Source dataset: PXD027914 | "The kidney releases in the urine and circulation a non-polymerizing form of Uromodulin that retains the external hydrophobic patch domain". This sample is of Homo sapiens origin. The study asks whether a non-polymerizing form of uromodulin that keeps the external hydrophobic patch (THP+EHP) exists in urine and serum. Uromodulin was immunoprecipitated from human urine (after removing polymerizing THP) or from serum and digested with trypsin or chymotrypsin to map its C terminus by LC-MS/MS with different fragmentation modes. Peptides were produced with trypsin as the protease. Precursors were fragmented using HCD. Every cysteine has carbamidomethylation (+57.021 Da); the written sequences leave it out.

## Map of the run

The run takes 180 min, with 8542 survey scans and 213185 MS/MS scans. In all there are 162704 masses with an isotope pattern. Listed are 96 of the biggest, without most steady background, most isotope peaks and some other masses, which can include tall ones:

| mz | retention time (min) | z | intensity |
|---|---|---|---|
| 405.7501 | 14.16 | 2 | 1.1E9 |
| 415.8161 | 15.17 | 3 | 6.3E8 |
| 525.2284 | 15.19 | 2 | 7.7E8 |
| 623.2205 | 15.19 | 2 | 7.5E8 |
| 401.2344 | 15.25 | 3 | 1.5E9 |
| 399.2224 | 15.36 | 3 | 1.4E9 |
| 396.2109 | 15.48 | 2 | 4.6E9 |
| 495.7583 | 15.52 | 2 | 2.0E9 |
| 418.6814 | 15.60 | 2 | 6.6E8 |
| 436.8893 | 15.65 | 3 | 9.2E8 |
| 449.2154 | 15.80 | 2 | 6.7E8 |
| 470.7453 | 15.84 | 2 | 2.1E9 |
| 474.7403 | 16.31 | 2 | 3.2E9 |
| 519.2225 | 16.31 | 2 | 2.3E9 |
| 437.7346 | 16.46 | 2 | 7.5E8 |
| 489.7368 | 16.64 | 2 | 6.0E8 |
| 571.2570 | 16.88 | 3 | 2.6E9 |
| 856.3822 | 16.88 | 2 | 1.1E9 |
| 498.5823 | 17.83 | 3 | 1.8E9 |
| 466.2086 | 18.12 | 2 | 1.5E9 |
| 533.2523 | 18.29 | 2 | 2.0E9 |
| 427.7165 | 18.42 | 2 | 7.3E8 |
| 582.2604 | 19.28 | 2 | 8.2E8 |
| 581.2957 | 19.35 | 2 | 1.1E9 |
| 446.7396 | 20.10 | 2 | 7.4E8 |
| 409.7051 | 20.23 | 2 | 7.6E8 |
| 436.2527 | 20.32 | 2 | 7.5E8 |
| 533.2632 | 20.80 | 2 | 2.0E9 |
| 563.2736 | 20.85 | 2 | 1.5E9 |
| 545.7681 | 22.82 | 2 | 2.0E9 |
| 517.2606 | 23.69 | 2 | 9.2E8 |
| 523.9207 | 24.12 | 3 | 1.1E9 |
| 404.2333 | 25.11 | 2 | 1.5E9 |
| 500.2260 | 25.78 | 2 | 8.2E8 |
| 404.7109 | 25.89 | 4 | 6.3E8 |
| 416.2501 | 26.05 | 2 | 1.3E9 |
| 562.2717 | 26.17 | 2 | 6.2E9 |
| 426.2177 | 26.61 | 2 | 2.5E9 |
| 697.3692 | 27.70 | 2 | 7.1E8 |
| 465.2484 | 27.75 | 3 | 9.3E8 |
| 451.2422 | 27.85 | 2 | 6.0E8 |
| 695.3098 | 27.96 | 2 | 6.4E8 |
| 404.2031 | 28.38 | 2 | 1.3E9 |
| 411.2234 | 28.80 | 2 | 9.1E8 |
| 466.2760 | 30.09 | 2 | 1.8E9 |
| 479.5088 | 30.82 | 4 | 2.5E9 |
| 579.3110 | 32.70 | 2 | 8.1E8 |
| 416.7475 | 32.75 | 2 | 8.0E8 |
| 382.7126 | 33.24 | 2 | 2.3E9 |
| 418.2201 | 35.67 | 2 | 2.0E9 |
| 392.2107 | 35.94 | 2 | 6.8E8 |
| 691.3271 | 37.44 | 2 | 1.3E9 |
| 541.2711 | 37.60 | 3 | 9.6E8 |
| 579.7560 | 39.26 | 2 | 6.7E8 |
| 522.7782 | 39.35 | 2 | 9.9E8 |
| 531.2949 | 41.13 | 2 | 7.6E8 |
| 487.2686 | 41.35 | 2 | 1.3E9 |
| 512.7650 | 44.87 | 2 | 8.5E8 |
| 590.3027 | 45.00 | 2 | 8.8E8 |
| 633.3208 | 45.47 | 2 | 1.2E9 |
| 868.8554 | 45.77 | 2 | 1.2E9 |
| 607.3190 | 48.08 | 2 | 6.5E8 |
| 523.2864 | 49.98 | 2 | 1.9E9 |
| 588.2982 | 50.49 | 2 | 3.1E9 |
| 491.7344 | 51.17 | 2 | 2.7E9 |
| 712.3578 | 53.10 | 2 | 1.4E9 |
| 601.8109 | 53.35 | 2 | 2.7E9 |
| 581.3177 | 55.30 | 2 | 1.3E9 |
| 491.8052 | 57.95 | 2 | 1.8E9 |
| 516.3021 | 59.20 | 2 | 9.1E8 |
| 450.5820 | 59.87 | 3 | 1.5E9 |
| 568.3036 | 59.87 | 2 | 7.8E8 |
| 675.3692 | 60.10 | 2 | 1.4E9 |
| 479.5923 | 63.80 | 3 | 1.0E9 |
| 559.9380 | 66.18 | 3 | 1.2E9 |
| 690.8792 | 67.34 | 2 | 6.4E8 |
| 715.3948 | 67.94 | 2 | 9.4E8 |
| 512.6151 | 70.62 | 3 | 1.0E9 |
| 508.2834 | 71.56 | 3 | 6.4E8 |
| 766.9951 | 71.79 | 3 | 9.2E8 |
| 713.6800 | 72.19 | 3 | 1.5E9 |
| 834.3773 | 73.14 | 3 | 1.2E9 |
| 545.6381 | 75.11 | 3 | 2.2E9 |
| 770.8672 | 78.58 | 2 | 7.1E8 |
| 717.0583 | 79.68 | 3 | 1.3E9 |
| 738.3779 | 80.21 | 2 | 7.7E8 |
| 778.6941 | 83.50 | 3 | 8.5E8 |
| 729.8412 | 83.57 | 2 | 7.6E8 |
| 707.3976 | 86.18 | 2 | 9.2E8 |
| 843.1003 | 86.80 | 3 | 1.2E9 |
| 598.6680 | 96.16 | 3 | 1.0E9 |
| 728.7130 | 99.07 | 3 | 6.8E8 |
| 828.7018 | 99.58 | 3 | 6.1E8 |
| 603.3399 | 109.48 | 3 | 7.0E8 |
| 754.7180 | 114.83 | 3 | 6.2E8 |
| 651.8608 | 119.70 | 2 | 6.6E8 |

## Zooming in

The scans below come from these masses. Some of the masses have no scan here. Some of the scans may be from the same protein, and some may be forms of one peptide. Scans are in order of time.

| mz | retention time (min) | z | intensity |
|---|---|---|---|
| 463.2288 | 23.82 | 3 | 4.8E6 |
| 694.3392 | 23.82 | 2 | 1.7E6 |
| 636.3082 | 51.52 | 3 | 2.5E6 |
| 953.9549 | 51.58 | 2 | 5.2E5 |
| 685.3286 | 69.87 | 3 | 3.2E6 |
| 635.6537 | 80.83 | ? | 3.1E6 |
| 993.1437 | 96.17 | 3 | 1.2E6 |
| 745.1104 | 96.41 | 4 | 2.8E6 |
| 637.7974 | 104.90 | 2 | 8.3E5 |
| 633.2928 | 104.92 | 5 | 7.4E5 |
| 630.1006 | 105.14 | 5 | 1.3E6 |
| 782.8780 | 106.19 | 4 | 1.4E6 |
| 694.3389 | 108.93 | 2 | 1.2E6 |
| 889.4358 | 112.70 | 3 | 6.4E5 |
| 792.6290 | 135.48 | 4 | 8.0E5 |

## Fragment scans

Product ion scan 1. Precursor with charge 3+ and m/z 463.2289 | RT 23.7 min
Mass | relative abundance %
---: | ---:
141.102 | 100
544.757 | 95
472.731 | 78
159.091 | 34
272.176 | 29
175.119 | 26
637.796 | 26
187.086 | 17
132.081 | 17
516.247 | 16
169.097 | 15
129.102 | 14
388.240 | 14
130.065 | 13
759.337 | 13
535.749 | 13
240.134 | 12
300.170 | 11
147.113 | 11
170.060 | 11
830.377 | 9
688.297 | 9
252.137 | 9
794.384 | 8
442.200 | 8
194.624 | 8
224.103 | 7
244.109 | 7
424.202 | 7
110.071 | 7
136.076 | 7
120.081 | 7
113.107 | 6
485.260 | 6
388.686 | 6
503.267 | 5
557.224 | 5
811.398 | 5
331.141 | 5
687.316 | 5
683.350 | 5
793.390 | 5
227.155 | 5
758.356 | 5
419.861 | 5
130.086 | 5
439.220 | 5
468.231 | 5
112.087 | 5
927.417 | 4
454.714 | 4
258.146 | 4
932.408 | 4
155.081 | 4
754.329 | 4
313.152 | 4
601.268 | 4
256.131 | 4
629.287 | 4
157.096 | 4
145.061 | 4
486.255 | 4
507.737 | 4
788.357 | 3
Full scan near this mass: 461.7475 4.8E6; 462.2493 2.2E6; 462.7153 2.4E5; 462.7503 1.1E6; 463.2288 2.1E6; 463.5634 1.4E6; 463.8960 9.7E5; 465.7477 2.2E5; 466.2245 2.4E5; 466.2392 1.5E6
Labelled peaks:
mz,ion
112.087,imm(R-NH3)
141.102,internal-PA-CO
145.061,internal-GS
159.091,imm(W)
169.097,internal-PA
175.119,y1
194.624,y3^2
240.134,internal-PAA
244.109,internal-WG
252.137,y4^2
256.131,internal-SPA
272.176,a2
300.170,b2
313.152,internal-GSPA
331.141,internal-WGS
388.240,y3
388.686,y7^2
424.202,y8^2
472.731,y9^2
485.260,y4-H2O
503.267,y4
507.737,y10-NH3^2
516.247,y10^2
535.749,y11-H2O^2
544.757,y11^2
601.268,y5-NH3
629.287,y12-NH3^2
637.796,y12^2
683.350,b7
687.316,y6-H2O
688.297,y6-NH3
758.356,y7-H2O
759.337,y7-NH3
830.377,y8-NH3
Candidates: {"LWGSPAASDDGRR": "high, 99%"}
Protein: Inter-alpha-trypsin inhibitor heavy chain H4 (ITIH4, Q14624)

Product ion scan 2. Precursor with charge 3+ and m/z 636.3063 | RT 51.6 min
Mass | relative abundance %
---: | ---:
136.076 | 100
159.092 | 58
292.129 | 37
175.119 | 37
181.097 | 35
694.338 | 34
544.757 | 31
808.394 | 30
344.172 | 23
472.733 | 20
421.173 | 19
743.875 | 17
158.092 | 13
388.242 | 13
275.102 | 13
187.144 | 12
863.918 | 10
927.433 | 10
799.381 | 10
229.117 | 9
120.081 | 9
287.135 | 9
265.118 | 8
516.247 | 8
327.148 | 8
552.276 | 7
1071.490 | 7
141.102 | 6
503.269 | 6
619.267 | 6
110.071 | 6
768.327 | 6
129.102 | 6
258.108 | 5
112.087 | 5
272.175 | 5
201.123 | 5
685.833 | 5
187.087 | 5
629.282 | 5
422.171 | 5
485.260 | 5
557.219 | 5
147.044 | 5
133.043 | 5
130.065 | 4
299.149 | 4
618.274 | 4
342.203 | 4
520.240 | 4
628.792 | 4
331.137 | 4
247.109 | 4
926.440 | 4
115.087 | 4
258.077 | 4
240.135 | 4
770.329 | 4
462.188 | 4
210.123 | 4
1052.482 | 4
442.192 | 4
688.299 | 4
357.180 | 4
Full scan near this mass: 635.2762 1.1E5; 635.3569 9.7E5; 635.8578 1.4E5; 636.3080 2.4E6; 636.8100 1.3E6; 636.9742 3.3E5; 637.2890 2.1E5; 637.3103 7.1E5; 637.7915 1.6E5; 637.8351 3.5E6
Compared with scan 1, the neutral mass is about 519.23 Da heavier. The peaks in common include scan 1's y1, y3, y4, y9^2, y10^2 and y11^2.
Labelled peaks:
mz,ion
112.087,imm(R-NH3)
136.076,imm(Y)
158.092,y1-NH3
159.092,imm(W)
175.119,y1
201.123,internal-EV-CO
229.117,internal-EV
240.135,internal-PAA
258.108,internal-QE
275.102,b2-NH3
292.129,b2
342.203,internal-EVL
357.180,internal-QEV
388.242,y3
421.173,b3
442.192,internal-PAASD
472.733,y9^2
485.260,y4-H2O
503.269,y4
516.247,y10^2
520.240,b4
544.757,y11^2
557.219,internal-PAASDD
628.792,y12-H2O^2
629.282,y12-NH3^2
685.833,y13-NH3^2
688.299,y6-NH3
694.338,y13^2
743.875,y14^2
808.394,y15^2
863.918,y16-NH3^2
926.440,y9-H2O
927.433,y9-NH3
1071.490,y11-NH3
Candidates: {"YQEVLWGSPAASDDGRR": "high, 99%"}
Protein: Inter-alpha-trypsin inhibitor heavy chain H4 (ITIH4, Q14624)

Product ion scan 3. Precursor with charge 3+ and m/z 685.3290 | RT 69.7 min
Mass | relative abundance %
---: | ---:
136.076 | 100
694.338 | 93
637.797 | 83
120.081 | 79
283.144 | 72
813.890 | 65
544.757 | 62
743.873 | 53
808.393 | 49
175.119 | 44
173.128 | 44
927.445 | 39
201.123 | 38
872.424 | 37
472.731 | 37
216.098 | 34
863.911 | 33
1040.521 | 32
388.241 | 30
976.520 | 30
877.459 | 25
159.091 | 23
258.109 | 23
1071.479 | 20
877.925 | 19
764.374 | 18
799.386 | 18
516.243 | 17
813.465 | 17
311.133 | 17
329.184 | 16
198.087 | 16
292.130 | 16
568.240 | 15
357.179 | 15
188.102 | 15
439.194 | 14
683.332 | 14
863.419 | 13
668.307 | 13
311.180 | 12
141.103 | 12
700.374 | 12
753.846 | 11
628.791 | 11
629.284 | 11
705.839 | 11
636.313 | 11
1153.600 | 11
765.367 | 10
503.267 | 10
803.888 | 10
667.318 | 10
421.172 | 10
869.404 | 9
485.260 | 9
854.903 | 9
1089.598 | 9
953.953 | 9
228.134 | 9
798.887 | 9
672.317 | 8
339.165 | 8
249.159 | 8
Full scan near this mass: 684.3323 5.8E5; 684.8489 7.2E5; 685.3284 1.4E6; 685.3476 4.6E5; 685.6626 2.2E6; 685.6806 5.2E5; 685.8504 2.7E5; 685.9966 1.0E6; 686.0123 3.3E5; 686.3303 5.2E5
Against scan 2, the neutral mass is about 147.07 Da heavier. Shared peaks include that scan's y3, y4, y9^2, y10^2, y11^2, y13^2, y14^2 and y15^2. Shifted by that mass: scan 2's b2 to 439.194 (b3 here), b3 to 568.240 (b4 here).
Labelled peaks:
mz,ion
120.081,imm(F)
136.076,imm(Y)
159.091,imm(W)
175.119,y1
258.109,internal-QE
283.144,a2
292.130,internal-YQ
339.165,internal-QEV-H2O
357.179,internal-QEV
388.241,y3
421.172,internal-YQE
439.194,b3
472.731,y9^2
485.260,y4-H2O
503.267,y4
516.243,y10^2
544.757,y11^2
568.240,b4
628.791,y12-H2O^2
629.284,y12-NH3^2
637.797,y12^2
694.338,y13^2
743.873,y14^2
799.386,y15-H2O^2
808.393,y15^2
863.419,y16-H2O^2
863.911,y16-NH3^2
872.424,y16^2
953.953,y17^2
1071.479,y11-NH3
Candidates: {"FYQEVLWGSPAASDDGRR": "high, 99%"}
Protein: Inter-alpha-trypsin inhibitor heavy chain H4 (ITIH4, Q14624)

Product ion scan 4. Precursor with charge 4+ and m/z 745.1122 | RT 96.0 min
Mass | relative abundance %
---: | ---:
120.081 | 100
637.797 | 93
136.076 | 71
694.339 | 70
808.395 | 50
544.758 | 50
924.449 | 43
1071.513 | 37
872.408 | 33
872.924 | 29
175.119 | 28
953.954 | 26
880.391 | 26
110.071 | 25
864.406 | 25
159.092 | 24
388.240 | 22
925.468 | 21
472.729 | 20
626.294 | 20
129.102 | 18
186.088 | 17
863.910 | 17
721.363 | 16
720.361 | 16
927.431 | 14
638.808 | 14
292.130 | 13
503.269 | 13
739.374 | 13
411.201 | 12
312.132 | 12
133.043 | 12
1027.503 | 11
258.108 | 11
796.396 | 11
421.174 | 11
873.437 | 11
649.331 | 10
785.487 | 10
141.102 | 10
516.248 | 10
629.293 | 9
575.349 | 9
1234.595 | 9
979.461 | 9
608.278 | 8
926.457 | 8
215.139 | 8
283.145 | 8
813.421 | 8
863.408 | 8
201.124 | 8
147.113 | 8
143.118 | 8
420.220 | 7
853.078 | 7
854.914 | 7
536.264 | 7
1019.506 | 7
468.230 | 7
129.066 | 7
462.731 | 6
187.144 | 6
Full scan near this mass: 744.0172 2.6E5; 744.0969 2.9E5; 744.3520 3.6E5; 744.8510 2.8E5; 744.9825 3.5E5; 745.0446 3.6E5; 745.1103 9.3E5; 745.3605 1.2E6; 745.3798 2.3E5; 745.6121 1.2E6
Relative to scan 3, this peptide measures about 923.45 Da heavier. Recurring here: scan 3's y4, y9^2, y10^2, y11^2, y12^2, y13^2, y15^2 and y17^2.
Labelled peaks:
mz,ion
110.071,imm(H)
120.081,imm(F)
136.076,imm(Y)
159.092,imm(W)
175.119,y1
186.088,internal-GQ
187.144,internal-TL-CO
215.139,internal-TL
258.108,internal-QE
292.130,internal-YQ
312.132,b3
388.240,y3
411.201,b4
421.174,internal-YQE
462.731,b10^2
472.729,y9^2
503.269,y4
516.248,y10^2
536.264,b11^2
544.758,y11^2
608.278,b7-H2O
626.294,b7
629.293,y12-NH3^2
637.797,y12^2
694.339,y13^2
721.363,b8-H2O
739.374,b8
796.396,b9
808.395,y15^2
863.408,y16-H2O^2
863.910,y16-NH3^2
864.406,y16-NH3^2 13C
924.449,b10
926.457,y9-H2O
927.431,y9-NH3
953.954,y17^2
1027.503,y18^2
1071.513,b11
1234.595,b12
Candidates: {"SSHVGGTLGQFYQEVLWGSPAASDDGRR": "high, 99%"}
Protein: Inter-alpha-trypsin inhibitor heavy chain H4 (ITIH4, Q14624)

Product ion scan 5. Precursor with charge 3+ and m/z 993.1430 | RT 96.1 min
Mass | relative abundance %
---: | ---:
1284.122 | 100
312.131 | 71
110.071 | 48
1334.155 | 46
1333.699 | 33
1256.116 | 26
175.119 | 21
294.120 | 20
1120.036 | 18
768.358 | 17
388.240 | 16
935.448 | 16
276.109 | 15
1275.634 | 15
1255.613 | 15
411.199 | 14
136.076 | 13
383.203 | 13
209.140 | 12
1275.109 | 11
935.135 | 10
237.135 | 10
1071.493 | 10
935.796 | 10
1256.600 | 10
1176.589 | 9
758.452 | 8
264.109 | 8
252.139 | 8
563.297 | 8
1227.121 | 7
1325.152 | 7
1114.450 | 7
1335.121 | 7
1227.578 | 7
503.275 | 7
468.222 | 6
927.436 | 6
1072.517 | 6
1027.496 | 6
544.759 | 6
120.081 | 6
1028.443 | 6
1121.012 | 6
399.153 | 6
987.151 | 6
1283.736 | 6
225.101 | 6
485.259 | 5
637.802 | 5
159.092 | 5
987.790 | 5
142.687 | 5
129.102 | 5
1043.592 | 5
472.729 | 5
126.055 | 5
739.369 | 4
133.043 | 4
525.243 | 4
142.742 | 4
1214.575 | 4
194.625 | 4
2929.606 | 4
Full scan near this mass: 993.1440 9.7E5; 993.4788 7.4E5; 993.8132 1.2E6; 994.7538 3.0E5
Same neutral mass as scan 4, in a different charge state and at about the same time. Shared peaks include scan 4's b8, y1, y3, y4, y9^2, y11^2, y12^2 and y18^2.
Labelled peaks:
mz,ion
110.071,imm(H)
120.081,imm(F)
136.076,imm(Y)
159.092,imm(W)
175.119,y1
194.625,y3^2
209.140,internal-HV-CO
225.101,internal-SH
237.135,internal-HV
252.139,y4^2
294.120,b3-H2O
312.131,b3
383.203,a4
388.240,y3
411.199,b4
468.222,b5
472.729,y9^2
485.259,y4-H2O
503.275,y4
525.243,b6
544.759,y11^2
637.802,y12^2
739.369,b8
927.436,y9-NH3
987.151,precursor-H2O^3
1027.496,y18^2
1071.493,y11-NH3
1120.036,y20^2
1176.589,y21^2
1255.613,y23^2
1256.116,y23^2 13C
1256.600,y12-H2O
1275.109,y24-H2O^2
1284.122,y24^2
1325.152,y25-NH3^2
Candidates: {"SSHVGGTLGQFYQEVLWGSPAASDDGRR": "fairly high, 90%"}
Protein: Inter-alpha-trypsin inhibitor heavy chain H4 (ITIH4, Q14624)

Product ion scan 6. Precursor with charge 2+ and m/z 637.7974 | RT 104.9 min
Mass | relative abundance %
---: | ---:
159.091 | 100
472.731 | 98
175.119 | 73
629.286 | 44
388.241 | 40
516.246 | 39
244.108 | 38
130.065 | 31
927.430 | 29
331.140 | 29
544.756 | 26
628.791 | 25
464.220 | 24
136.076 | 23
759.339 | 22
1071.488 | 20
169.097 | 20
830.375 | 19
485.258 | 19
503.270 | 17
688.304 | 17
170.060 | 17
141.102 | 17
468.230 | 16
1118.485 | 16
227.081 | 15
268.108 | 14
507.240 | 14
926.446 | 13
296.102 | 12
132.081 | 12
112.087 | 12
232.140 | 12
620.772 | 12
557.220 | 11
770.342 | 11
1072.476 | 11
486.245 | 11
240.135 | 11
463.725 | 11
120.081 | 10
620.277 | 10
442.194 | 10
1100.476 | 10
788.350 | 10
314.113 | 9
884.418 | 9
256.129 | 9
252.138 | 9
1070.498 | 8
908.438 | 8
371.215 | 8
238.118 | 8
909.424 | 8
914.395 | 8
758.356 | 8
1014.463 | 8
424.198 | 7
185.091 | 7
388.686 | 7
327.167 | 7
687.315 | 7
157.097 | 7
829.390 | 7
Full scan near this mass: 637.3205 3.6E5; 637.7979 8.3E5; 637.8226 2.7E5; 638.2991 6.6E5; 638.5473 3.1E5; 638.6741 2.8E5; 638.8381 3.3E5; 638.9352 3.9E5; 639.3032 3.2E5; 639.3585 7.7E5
Compared with scan 1, this peptide measures about 113.08 Da lighter. Recurring here: that scan's y1, y3, y4, y7^2, y9^2, y10^2 and y11^2.
Labelled peaks:
mz,ion
112.087,imm(R-NH3)
141.102,internal-PA-CO
157.097,internal-SP-CO
159.091,imm(W)
169.097,internal-PA
175.119,y1
185.091,internal-SP
238.118,internal-SPA-H2O
240.135,internal-PAA
244.108,b2
256.129,internal-SPA
327.167,internal-SPAA
331.140,b3
371.215,y3-NH3
388.241,y3
388.686,y7^2
442.194,internal-PAASD
463.725,y9-H2O^2
464.220,y9-NH3^2
472.731,y9^2
485.258,y4-H2O
486.245,y4-NH3
503.270,y4
507.240,y10-H2O^2
516.246,y10^2
544.756,y11^2
557.220,internal-PAASDD
628.791,precursor-H2O^2
629.286,precursor-NH3^2
687.315,y6-H2O
688.304,y6-NH3
758.356,y7-H2O
759.339,y7-NH3
829.390,y8-H2O
830.375,y8-NH3
926.446,y9-H2O
927.430,y9-NH3
1014.463,y10-NH3
1070.498,y11-H2O
1071.488,y11-NH3
1072.476,a11
1100.476,b11
Candidates: {"WGSPAASDDGRR": "high, 99%"}
Protein: Inter-alpha-trypsin inhibitor heavy chain H4 (ITIH4, Q14624)

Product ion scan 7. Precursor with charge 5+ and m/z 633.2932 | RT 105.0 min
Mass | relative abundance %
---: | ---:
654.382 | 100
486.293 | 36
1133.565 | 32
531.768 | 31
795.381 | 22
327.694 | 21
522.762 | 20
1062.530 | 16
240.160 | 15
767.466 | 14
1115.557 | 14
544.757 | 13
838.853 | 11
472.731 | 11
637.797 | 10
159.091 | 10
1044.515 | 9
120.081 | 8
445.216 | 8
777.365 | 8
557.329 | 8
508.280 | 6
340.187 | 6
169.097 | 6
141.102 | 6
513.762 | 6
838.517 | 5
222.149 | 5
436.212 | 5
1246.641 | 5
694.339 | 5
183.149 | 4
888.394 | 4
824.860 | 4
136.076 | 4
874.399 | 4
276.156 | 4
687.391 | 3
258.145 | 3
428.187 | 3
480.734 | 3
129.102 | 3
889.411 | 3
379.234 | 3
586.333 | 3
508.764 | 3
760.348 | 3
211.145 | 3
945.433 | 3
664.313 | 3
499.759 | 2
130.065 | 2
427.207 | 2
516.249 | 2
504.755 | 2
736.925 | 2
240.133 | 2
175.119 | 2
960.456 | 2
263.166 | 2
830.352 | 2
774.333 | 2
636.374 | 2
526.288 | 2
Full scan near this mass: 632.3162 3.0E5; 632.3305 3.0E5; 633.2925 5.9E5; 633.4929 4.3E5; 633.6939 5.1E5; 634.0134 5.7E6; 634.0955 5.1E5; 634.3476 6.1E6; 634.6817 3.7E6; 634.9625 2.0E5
Labelled peaks:
mz,ion
120.081,imm(F)
136.076,imm(Y)
159.091,imm(W)
175.119,y1
472.731,y9^2
516.249,y10^2
544.757,y11^2
637.797,y12^2
694.339,y13^2
838.853,b15^2
888.394,b16^2
Candidates: {"FSSHVGGTLGQFYQEVLWGSPAASDDGRR plus a calcium ion in place of two protons (+37.947 Da), site not determined": "low, 40%"}
Protein: Inter-alpha-trypsin inhibitor heavy chain H4 (ITIH4, Q14624), if the peptide is right

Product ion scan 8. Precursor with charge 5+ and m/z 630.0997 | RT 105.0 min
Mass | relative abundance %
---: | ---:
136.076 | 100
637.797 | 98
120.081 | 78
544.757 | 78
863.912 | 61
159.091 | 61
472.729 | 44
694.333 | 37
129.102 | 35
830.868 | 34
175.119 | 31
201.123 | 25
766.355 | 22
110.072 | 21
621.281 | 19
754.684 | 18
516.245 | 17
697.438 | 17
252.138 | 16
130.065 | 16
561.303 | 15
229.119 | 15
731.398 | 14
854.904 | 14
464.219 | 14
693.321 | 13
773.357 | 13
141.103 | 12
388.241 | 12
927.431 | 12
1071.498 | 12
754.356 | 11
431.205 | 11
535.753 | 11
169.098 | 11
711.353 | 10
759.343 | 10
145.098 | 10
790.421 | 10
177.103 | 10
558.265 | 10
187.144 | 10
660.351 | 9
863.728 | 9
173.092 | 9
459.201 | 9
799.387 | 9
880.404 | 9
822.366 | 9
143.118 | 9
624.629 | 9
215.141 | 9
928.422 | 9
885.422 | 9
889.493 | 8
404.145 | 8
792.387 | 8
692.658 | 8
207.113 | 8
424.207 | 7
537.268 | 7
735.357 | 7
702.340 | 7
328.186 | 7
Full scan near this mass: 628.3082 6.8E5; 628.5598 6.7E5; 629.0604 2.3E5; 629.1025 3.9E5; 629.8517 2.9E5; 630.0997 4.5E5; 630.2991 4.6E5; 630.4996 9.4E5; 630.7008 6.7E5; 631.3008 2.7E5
Against scan 4, this peptide measures about 169.04 Da heavier. Recurring here: scan 4's y1, y3, y9^2, y10^2, y11^2, y12^2 and y13^2.
Labelled peaks:
mz,ion
110.072,imm(H)
120.081,imm(F)
136.076,imm(Y)
141.103,internal-PA-CO
159.091,imm(W)
169.098,internal-PA
175.119,y1
187.144,internal-TL-CO
207.113,a2
215.141,internal-TL
252.138,y4^2
388.241,y3
424.207,y8^2
431.205,a4
459.201,b4
464.219,y9-NH3^2
472.729,y9^2
516.245,y10^2
535.753,y11-H2O^2
544.757,y11^2
558.265,b5
637.797,y12^2
692.658,y18^3
694.333,y13^2
735.357,y14-NH3^2
754.356,y20^3
754.684,y20^3 13C
759.343,y7-NH3
773.357,b8
822.366,b15-NH3^2
830.868,b15^2
863.728,y24^3
880.404,b16^2
927.431,y9-NH3
928.422,b17-NH3^2
1071.498,y11-NH3
Candidates: {"FSSHVGGTLGQFYQEVLWGSPAASDDGRR with a sodium ion in place of a proton (+21.982 Da) (unlocalised)": "fairly high, 90%"}
Protein: Inter-alpha-trypsin inhibitor heavy chain H4 (ITIH4, Q14624)

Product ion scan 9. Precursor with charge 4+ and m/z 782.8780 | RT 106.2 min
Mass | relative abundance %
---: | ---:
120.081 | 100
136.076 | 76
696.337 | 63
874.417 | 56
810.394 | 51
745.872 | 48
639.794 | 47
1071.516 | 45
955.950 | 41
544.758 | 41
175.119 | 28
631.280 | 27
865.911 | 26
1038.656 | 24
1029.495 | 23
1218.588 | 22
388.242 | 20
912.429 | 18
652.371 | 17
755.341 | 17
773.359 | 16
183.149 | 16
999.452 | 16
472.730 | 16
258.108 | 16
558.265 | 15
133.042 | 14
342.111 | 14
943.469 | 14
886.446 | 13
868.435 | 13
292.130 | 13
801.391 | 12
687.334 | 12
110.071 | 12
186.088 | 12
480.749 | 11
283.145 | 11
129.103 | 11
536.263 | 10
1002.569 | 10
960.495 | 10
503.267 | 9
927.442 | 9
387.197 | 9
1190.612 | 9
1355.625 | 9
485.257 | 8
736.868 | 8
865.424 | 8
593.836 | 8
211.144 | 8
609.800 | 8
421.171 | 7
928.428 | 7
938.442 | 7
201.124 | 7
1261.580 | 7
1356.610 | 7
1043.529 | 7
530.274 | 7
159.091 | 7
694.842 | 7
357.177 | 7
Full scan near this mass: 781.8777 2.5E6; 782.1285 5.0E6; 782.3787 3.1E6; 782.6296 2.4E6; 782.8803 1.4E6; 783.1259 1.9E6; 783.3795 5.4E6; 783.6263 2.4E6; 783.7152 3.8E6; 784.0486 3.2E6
Against scan 8, the neutral mass is about 17.98 Da lighter. Shared peaks include scan 8's b5, b8, y1, y3, y9^2 and y11^2.
Labelled peaks:
mz,ion
110.071,imm(H)
120.081,imm(F)
136.076,imm(Y)
159.091,imm(W)
175.119,y1
186.088,internal-GQ
258.108,internal-QE
292.130,internal-YQ
357.177,internal-QEV
388.242,y3
421.171,internal-YQE
472.730,y9^2
485.257,y4-H2O
503.267,y4
530.274,a5
536.263,b11^2
544.758,y11^2
558.265,b5
609.800,b12^2
631.280,y12-NH3^2
639.794,y12^2
687.334,y13-H2O^2
696.337,y13^2
736.868,y14-H2O^2
745.872,y14^2
755.341,b8-H2O
773.359,b8
801.391,y15-H2O^2
810.394,y15^2
865.424,y16-H2O^2
865.911,y16-NH3^2
868.435,b9-H2O
874.417,y16^2
886.446,b9
927.442,y9-NH3
943.469,b10
955.950,y17^2
1029.495,y18^2
1043.529,a11
1071.516,b11
1218.588,b12
Candidates: {"FSSHVGGTLGQFYQEVLW[+3.9949]GSPAASDDGRR": "fairly high, 90%"}
Protein: Inter-alpha-trypsin inhibitor heavy chain H4 (ITIH4, Q14624)

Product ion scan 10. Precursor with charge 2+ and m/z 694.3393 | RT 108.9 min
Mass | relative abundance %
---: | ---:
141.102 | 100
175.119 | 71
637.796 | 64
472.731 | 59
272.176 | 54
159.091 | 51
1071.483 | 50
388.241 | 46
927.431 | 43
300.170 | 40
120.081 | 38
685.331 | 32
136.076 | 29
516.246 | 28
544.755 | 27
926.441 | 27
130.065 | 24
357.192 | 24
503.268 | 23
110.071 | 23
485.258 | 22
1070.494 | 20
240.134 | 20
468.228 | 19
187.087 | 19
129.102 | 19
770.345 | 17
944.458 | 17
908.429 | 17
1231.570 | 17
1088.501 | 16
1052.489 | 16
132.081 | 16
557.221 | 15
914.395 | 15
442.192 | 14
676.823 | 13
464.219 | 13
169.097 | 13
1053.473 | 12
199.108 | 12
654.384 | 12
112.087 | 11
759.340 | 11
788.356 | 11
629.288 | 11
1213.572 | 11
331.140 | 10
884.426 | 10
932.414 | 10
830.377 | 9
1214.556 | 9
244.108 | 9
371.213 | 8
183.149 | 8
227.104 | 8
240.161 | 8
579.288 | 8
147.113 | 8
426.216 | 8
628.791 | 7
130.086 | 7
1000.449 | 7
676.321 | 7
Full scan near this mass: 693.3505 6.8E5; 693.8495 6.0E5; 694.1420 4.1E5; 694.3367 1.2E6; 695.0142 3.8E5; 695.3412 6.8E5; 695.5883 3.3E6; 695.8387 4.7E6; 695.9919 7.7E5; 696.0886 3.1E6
The same neutral mass as scan 1, at another charge, but 85 min later. Shared peaks include that scan's b2, y1, y3, y4, y9^2, y10^2, y11^2 and y12^2.
Labelled peaks:
mz,ion
112.087,imm(R-NH3)
141.102,internal-PA-CO
159.091,imm(W)
169.097,internal-PA
175.119,y1
240.134,internal-PAA
244.108,internal-WG
272.176,a2
300.170,b2
331.140,internal-WGS
357.192,b3
371.213,y3-NH3
388.241,y3
426.216,b4-H2O
442.192,internal-PAASD
464.219,y9-NH3^2
472.731,y9^2
485.258,y4-H2O
503.268,y4
516.246,y10^2
544.755,y11^2
557.221,internal-PAASDD
628.791,y12-H2O^2
629.288,y12-NH3^2
637.796,y12^2
685.331,precursor-H2O^2
759.340,y7-NH3
830.377,y8-NH3
926.441,y9-H2O
927.431,y9-NH3
944.458,y9
1000.449,b10
1070.494,y11-H2O
1071.483,y11-NH3
1088.501,y11
1213.572,b12
Candidates: {"LWGSPAASDDGRR": "high, 99%"}
Protein: Inter-alpha-trypsin inhibitor heavy chain H4 (ITIH4, Q14624)

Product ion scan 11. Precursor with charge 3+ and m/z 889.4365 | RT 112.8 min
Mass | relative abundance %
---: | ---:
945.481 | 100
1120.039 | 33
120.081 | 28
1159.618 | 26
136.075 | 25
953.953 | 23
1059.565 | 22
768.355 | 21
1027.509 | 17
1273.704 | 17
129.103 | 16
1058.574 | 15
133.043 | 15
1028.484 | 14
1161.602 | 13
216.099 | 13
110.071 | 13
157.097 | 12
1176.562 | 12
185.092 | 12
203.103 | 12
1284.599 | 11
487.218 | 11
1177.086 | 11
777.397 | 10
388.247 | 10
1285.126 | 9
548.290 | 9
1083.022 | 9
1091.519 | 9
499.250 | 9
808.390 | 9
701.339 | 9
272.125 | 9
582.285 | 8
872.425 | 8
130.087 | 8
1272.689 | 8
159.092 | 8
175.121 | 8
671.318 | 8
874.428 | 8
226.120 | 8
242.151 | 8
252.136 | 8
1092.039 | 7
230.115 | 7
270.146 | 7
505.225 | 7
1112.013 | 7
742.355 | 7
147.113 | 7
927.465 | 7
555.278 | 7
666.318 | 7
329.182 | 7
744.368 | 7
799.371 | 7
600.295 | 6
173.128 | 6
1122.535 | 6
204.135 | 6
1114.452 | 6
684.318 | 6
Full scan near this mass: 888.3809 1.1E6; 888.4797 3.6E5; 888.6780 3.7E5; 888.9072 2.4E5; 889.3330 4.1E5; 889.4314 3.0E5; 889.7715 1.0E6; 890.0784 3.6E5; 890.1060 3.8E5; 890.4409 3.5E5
Compared with scan 5, the neutral mass is about 311.12 Da lighter. Recurring here: that scan's y1, y3, y4^2, y18^2 and y20^2. Moved by the same mass: that scan's b5 to 157.097 (b2 here).
Labelled peaks:
mz,ion
120.081,imm(F)
129.103,a2
136.075,imm(Y)
157.097,b2
159.092,imm(W)
175.121,y1
216.099,internal-GGT
230.115,internal-AAS
252.136,y4^2
329.182,internal-GGTL
388.247,y3
600.295,y5-H2O
808.390,y15^2
872.425,y16^2
953.953,y17^2
1027.509,y18^2
1083.022,y19-NH3^2
1091.519,y19^2
1120.039,y20^2
1176.562,y21^2
Candidates: {"VGGTLGQFYQEVLWGSPAASDDGRR": "fairly high, 90%"}
Protein: Inter-alpha-trypsin inhibitor heavy chain H4 (ITIH4, Q14624)

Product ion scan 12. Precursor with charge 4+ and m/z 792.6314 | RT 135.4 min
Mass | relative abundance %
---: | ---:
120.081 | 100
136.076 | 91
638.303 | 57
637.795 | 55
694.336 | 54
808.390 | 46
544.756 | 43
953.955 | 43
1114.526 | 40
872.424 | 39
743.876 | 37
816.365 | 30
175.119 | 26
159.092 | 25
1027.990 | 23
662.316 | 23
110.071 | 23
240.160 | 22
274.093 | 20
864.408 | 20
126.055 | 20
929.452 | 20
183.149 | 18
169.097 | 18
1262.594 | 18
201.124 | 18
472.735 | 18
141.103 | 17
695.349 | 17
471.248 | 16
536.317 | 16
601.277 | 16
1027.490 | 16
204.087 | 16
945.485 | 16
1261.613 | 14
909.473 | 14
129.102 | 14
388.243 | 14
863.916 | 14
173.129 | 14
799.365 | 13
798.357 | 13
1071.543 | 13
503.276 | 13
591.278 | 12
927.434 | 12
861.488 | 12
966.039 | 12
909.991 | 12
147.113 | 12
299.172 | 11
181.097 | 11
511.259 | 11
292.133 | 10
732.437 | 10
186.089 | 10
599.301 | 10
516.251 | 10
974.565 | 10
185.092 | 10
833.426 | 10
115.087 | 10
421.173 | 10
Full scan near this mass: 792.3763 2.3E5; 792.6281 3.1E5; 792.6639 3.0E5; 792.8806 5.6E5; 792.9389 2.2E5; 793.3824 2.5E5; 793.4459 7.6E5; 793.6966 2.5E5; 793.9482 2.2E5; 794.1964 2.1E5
Against scan 8, this peptide measures about 21.03 Da heavier. Recurring here: scan 8's y1, y3, y9^2, y10^2, y11^2, y12^2 and y13^2.
Labelled peaks:
mz,ion
110.071,imm(H)
120.081,imm(F)
136.076,imm(Y)
141.103,internal-PA-CO
159.092,imm(W)
169.097,internal-PA
175.119,y1
185.092,internal-SP
186.089,internal-GQ
292.133,b5-H2O^2
299.172,internal-LGQ
388.243,y3
421.173,internal-YQE
472.735,y9^2
503.276,y4
516.251,y10^2
544.756,y11^2
601.277,b5
637.795,y12^2
694.336,y13^2
743.876,y14^2
798.357,b8-H2O
799.365,b8-H2O 13C
808.390,y15^2
816.365,b8
863.916,y16-NH3^2
872.424,y16^2
927.434,y9-NH3
929.452,b9
953.955,y17^2
1027.490,y18^2
1027.990,y18^2 13C
1114.526,b11
1261.613,b12
Candidates: {"[+43.0058]-FSSHVGGTLGQFYQEVLWGSPAASDDGRR": "low, 50%"}
Protein: Inter-alpha-trypsin inhibitor heavy chain H4 (ITIH4, Q14624), if the peptide is right

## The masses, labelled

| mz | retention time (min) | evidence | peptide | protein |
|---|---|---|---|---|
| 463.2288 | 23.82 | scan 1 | LWGSPAASDDGRR | ITIH4 |
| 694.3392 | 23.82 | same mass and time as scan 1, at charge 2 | LWGSPAASDDGRR | ITIH4 |
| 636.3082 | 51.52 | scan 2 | YQEVLWGSPAASDDGRR | ITIH4 |
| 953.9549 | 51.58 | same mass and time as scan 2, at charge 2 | YQEVLWGSPAASDDGRR | ITIH4 |
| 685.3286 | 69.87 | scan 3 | FYQEVLWGSPAASDDGRR | ITIH4 |
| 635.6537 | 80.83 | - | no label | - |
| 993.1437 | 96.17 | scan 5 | SSHVGGTLGQFYQEVLWGSPAASDDGRR | ITIH4 |
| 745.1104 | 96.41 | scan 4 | SSHVGGTLGQFYQEVLWGSPAASDDGRR | ITIH4 |
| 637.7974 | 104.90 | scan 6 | WGSPAASDDGRR | ITIH4 |
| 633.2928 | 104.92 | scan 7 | FSSHVGGTLGQFYQEVLWGSPAASDDGRR with a calcium ion in place of two protons (+37.947 Da) (unlocalised) (only a guess) | ITIH4, if the peptide is right |
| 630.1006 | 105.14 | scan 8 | FSSHVGGTLGQFYQEVLWGSPAASDDGRR with a sodium ion in place of a proton (+21.982 Da); the site is not settled | ITIH4 |
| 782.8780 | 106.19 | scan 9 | FSSHVGGTLGQFYQEVLW[+3.9949]GSPAASDDGRR | ITIH4 |
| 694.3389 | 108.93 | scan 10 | LWGSPAASDDGRR | ITIH4 |
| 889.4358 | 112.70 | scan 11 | VGGTLGQFYQEVLWGSPAASDDGRR | ITIH4 |
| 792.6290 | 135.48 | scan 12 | [+43.0058]-FSSHVGGTLGQFYQEVLWGSPAASDDGRR (uncertain) | ITIH4, if the peptide is right |

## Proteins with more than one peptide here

- Scans 1, 2, 3, 4, 5, 6, 8, 9, 10 and 11: 7 peptides of Inter-alpha-trypsin inhibitor heavy chain H4 (ITIH4, Q14624). These scans cover residues 867-895 of its 930 residues. Scans 7 and 12 may belong here too.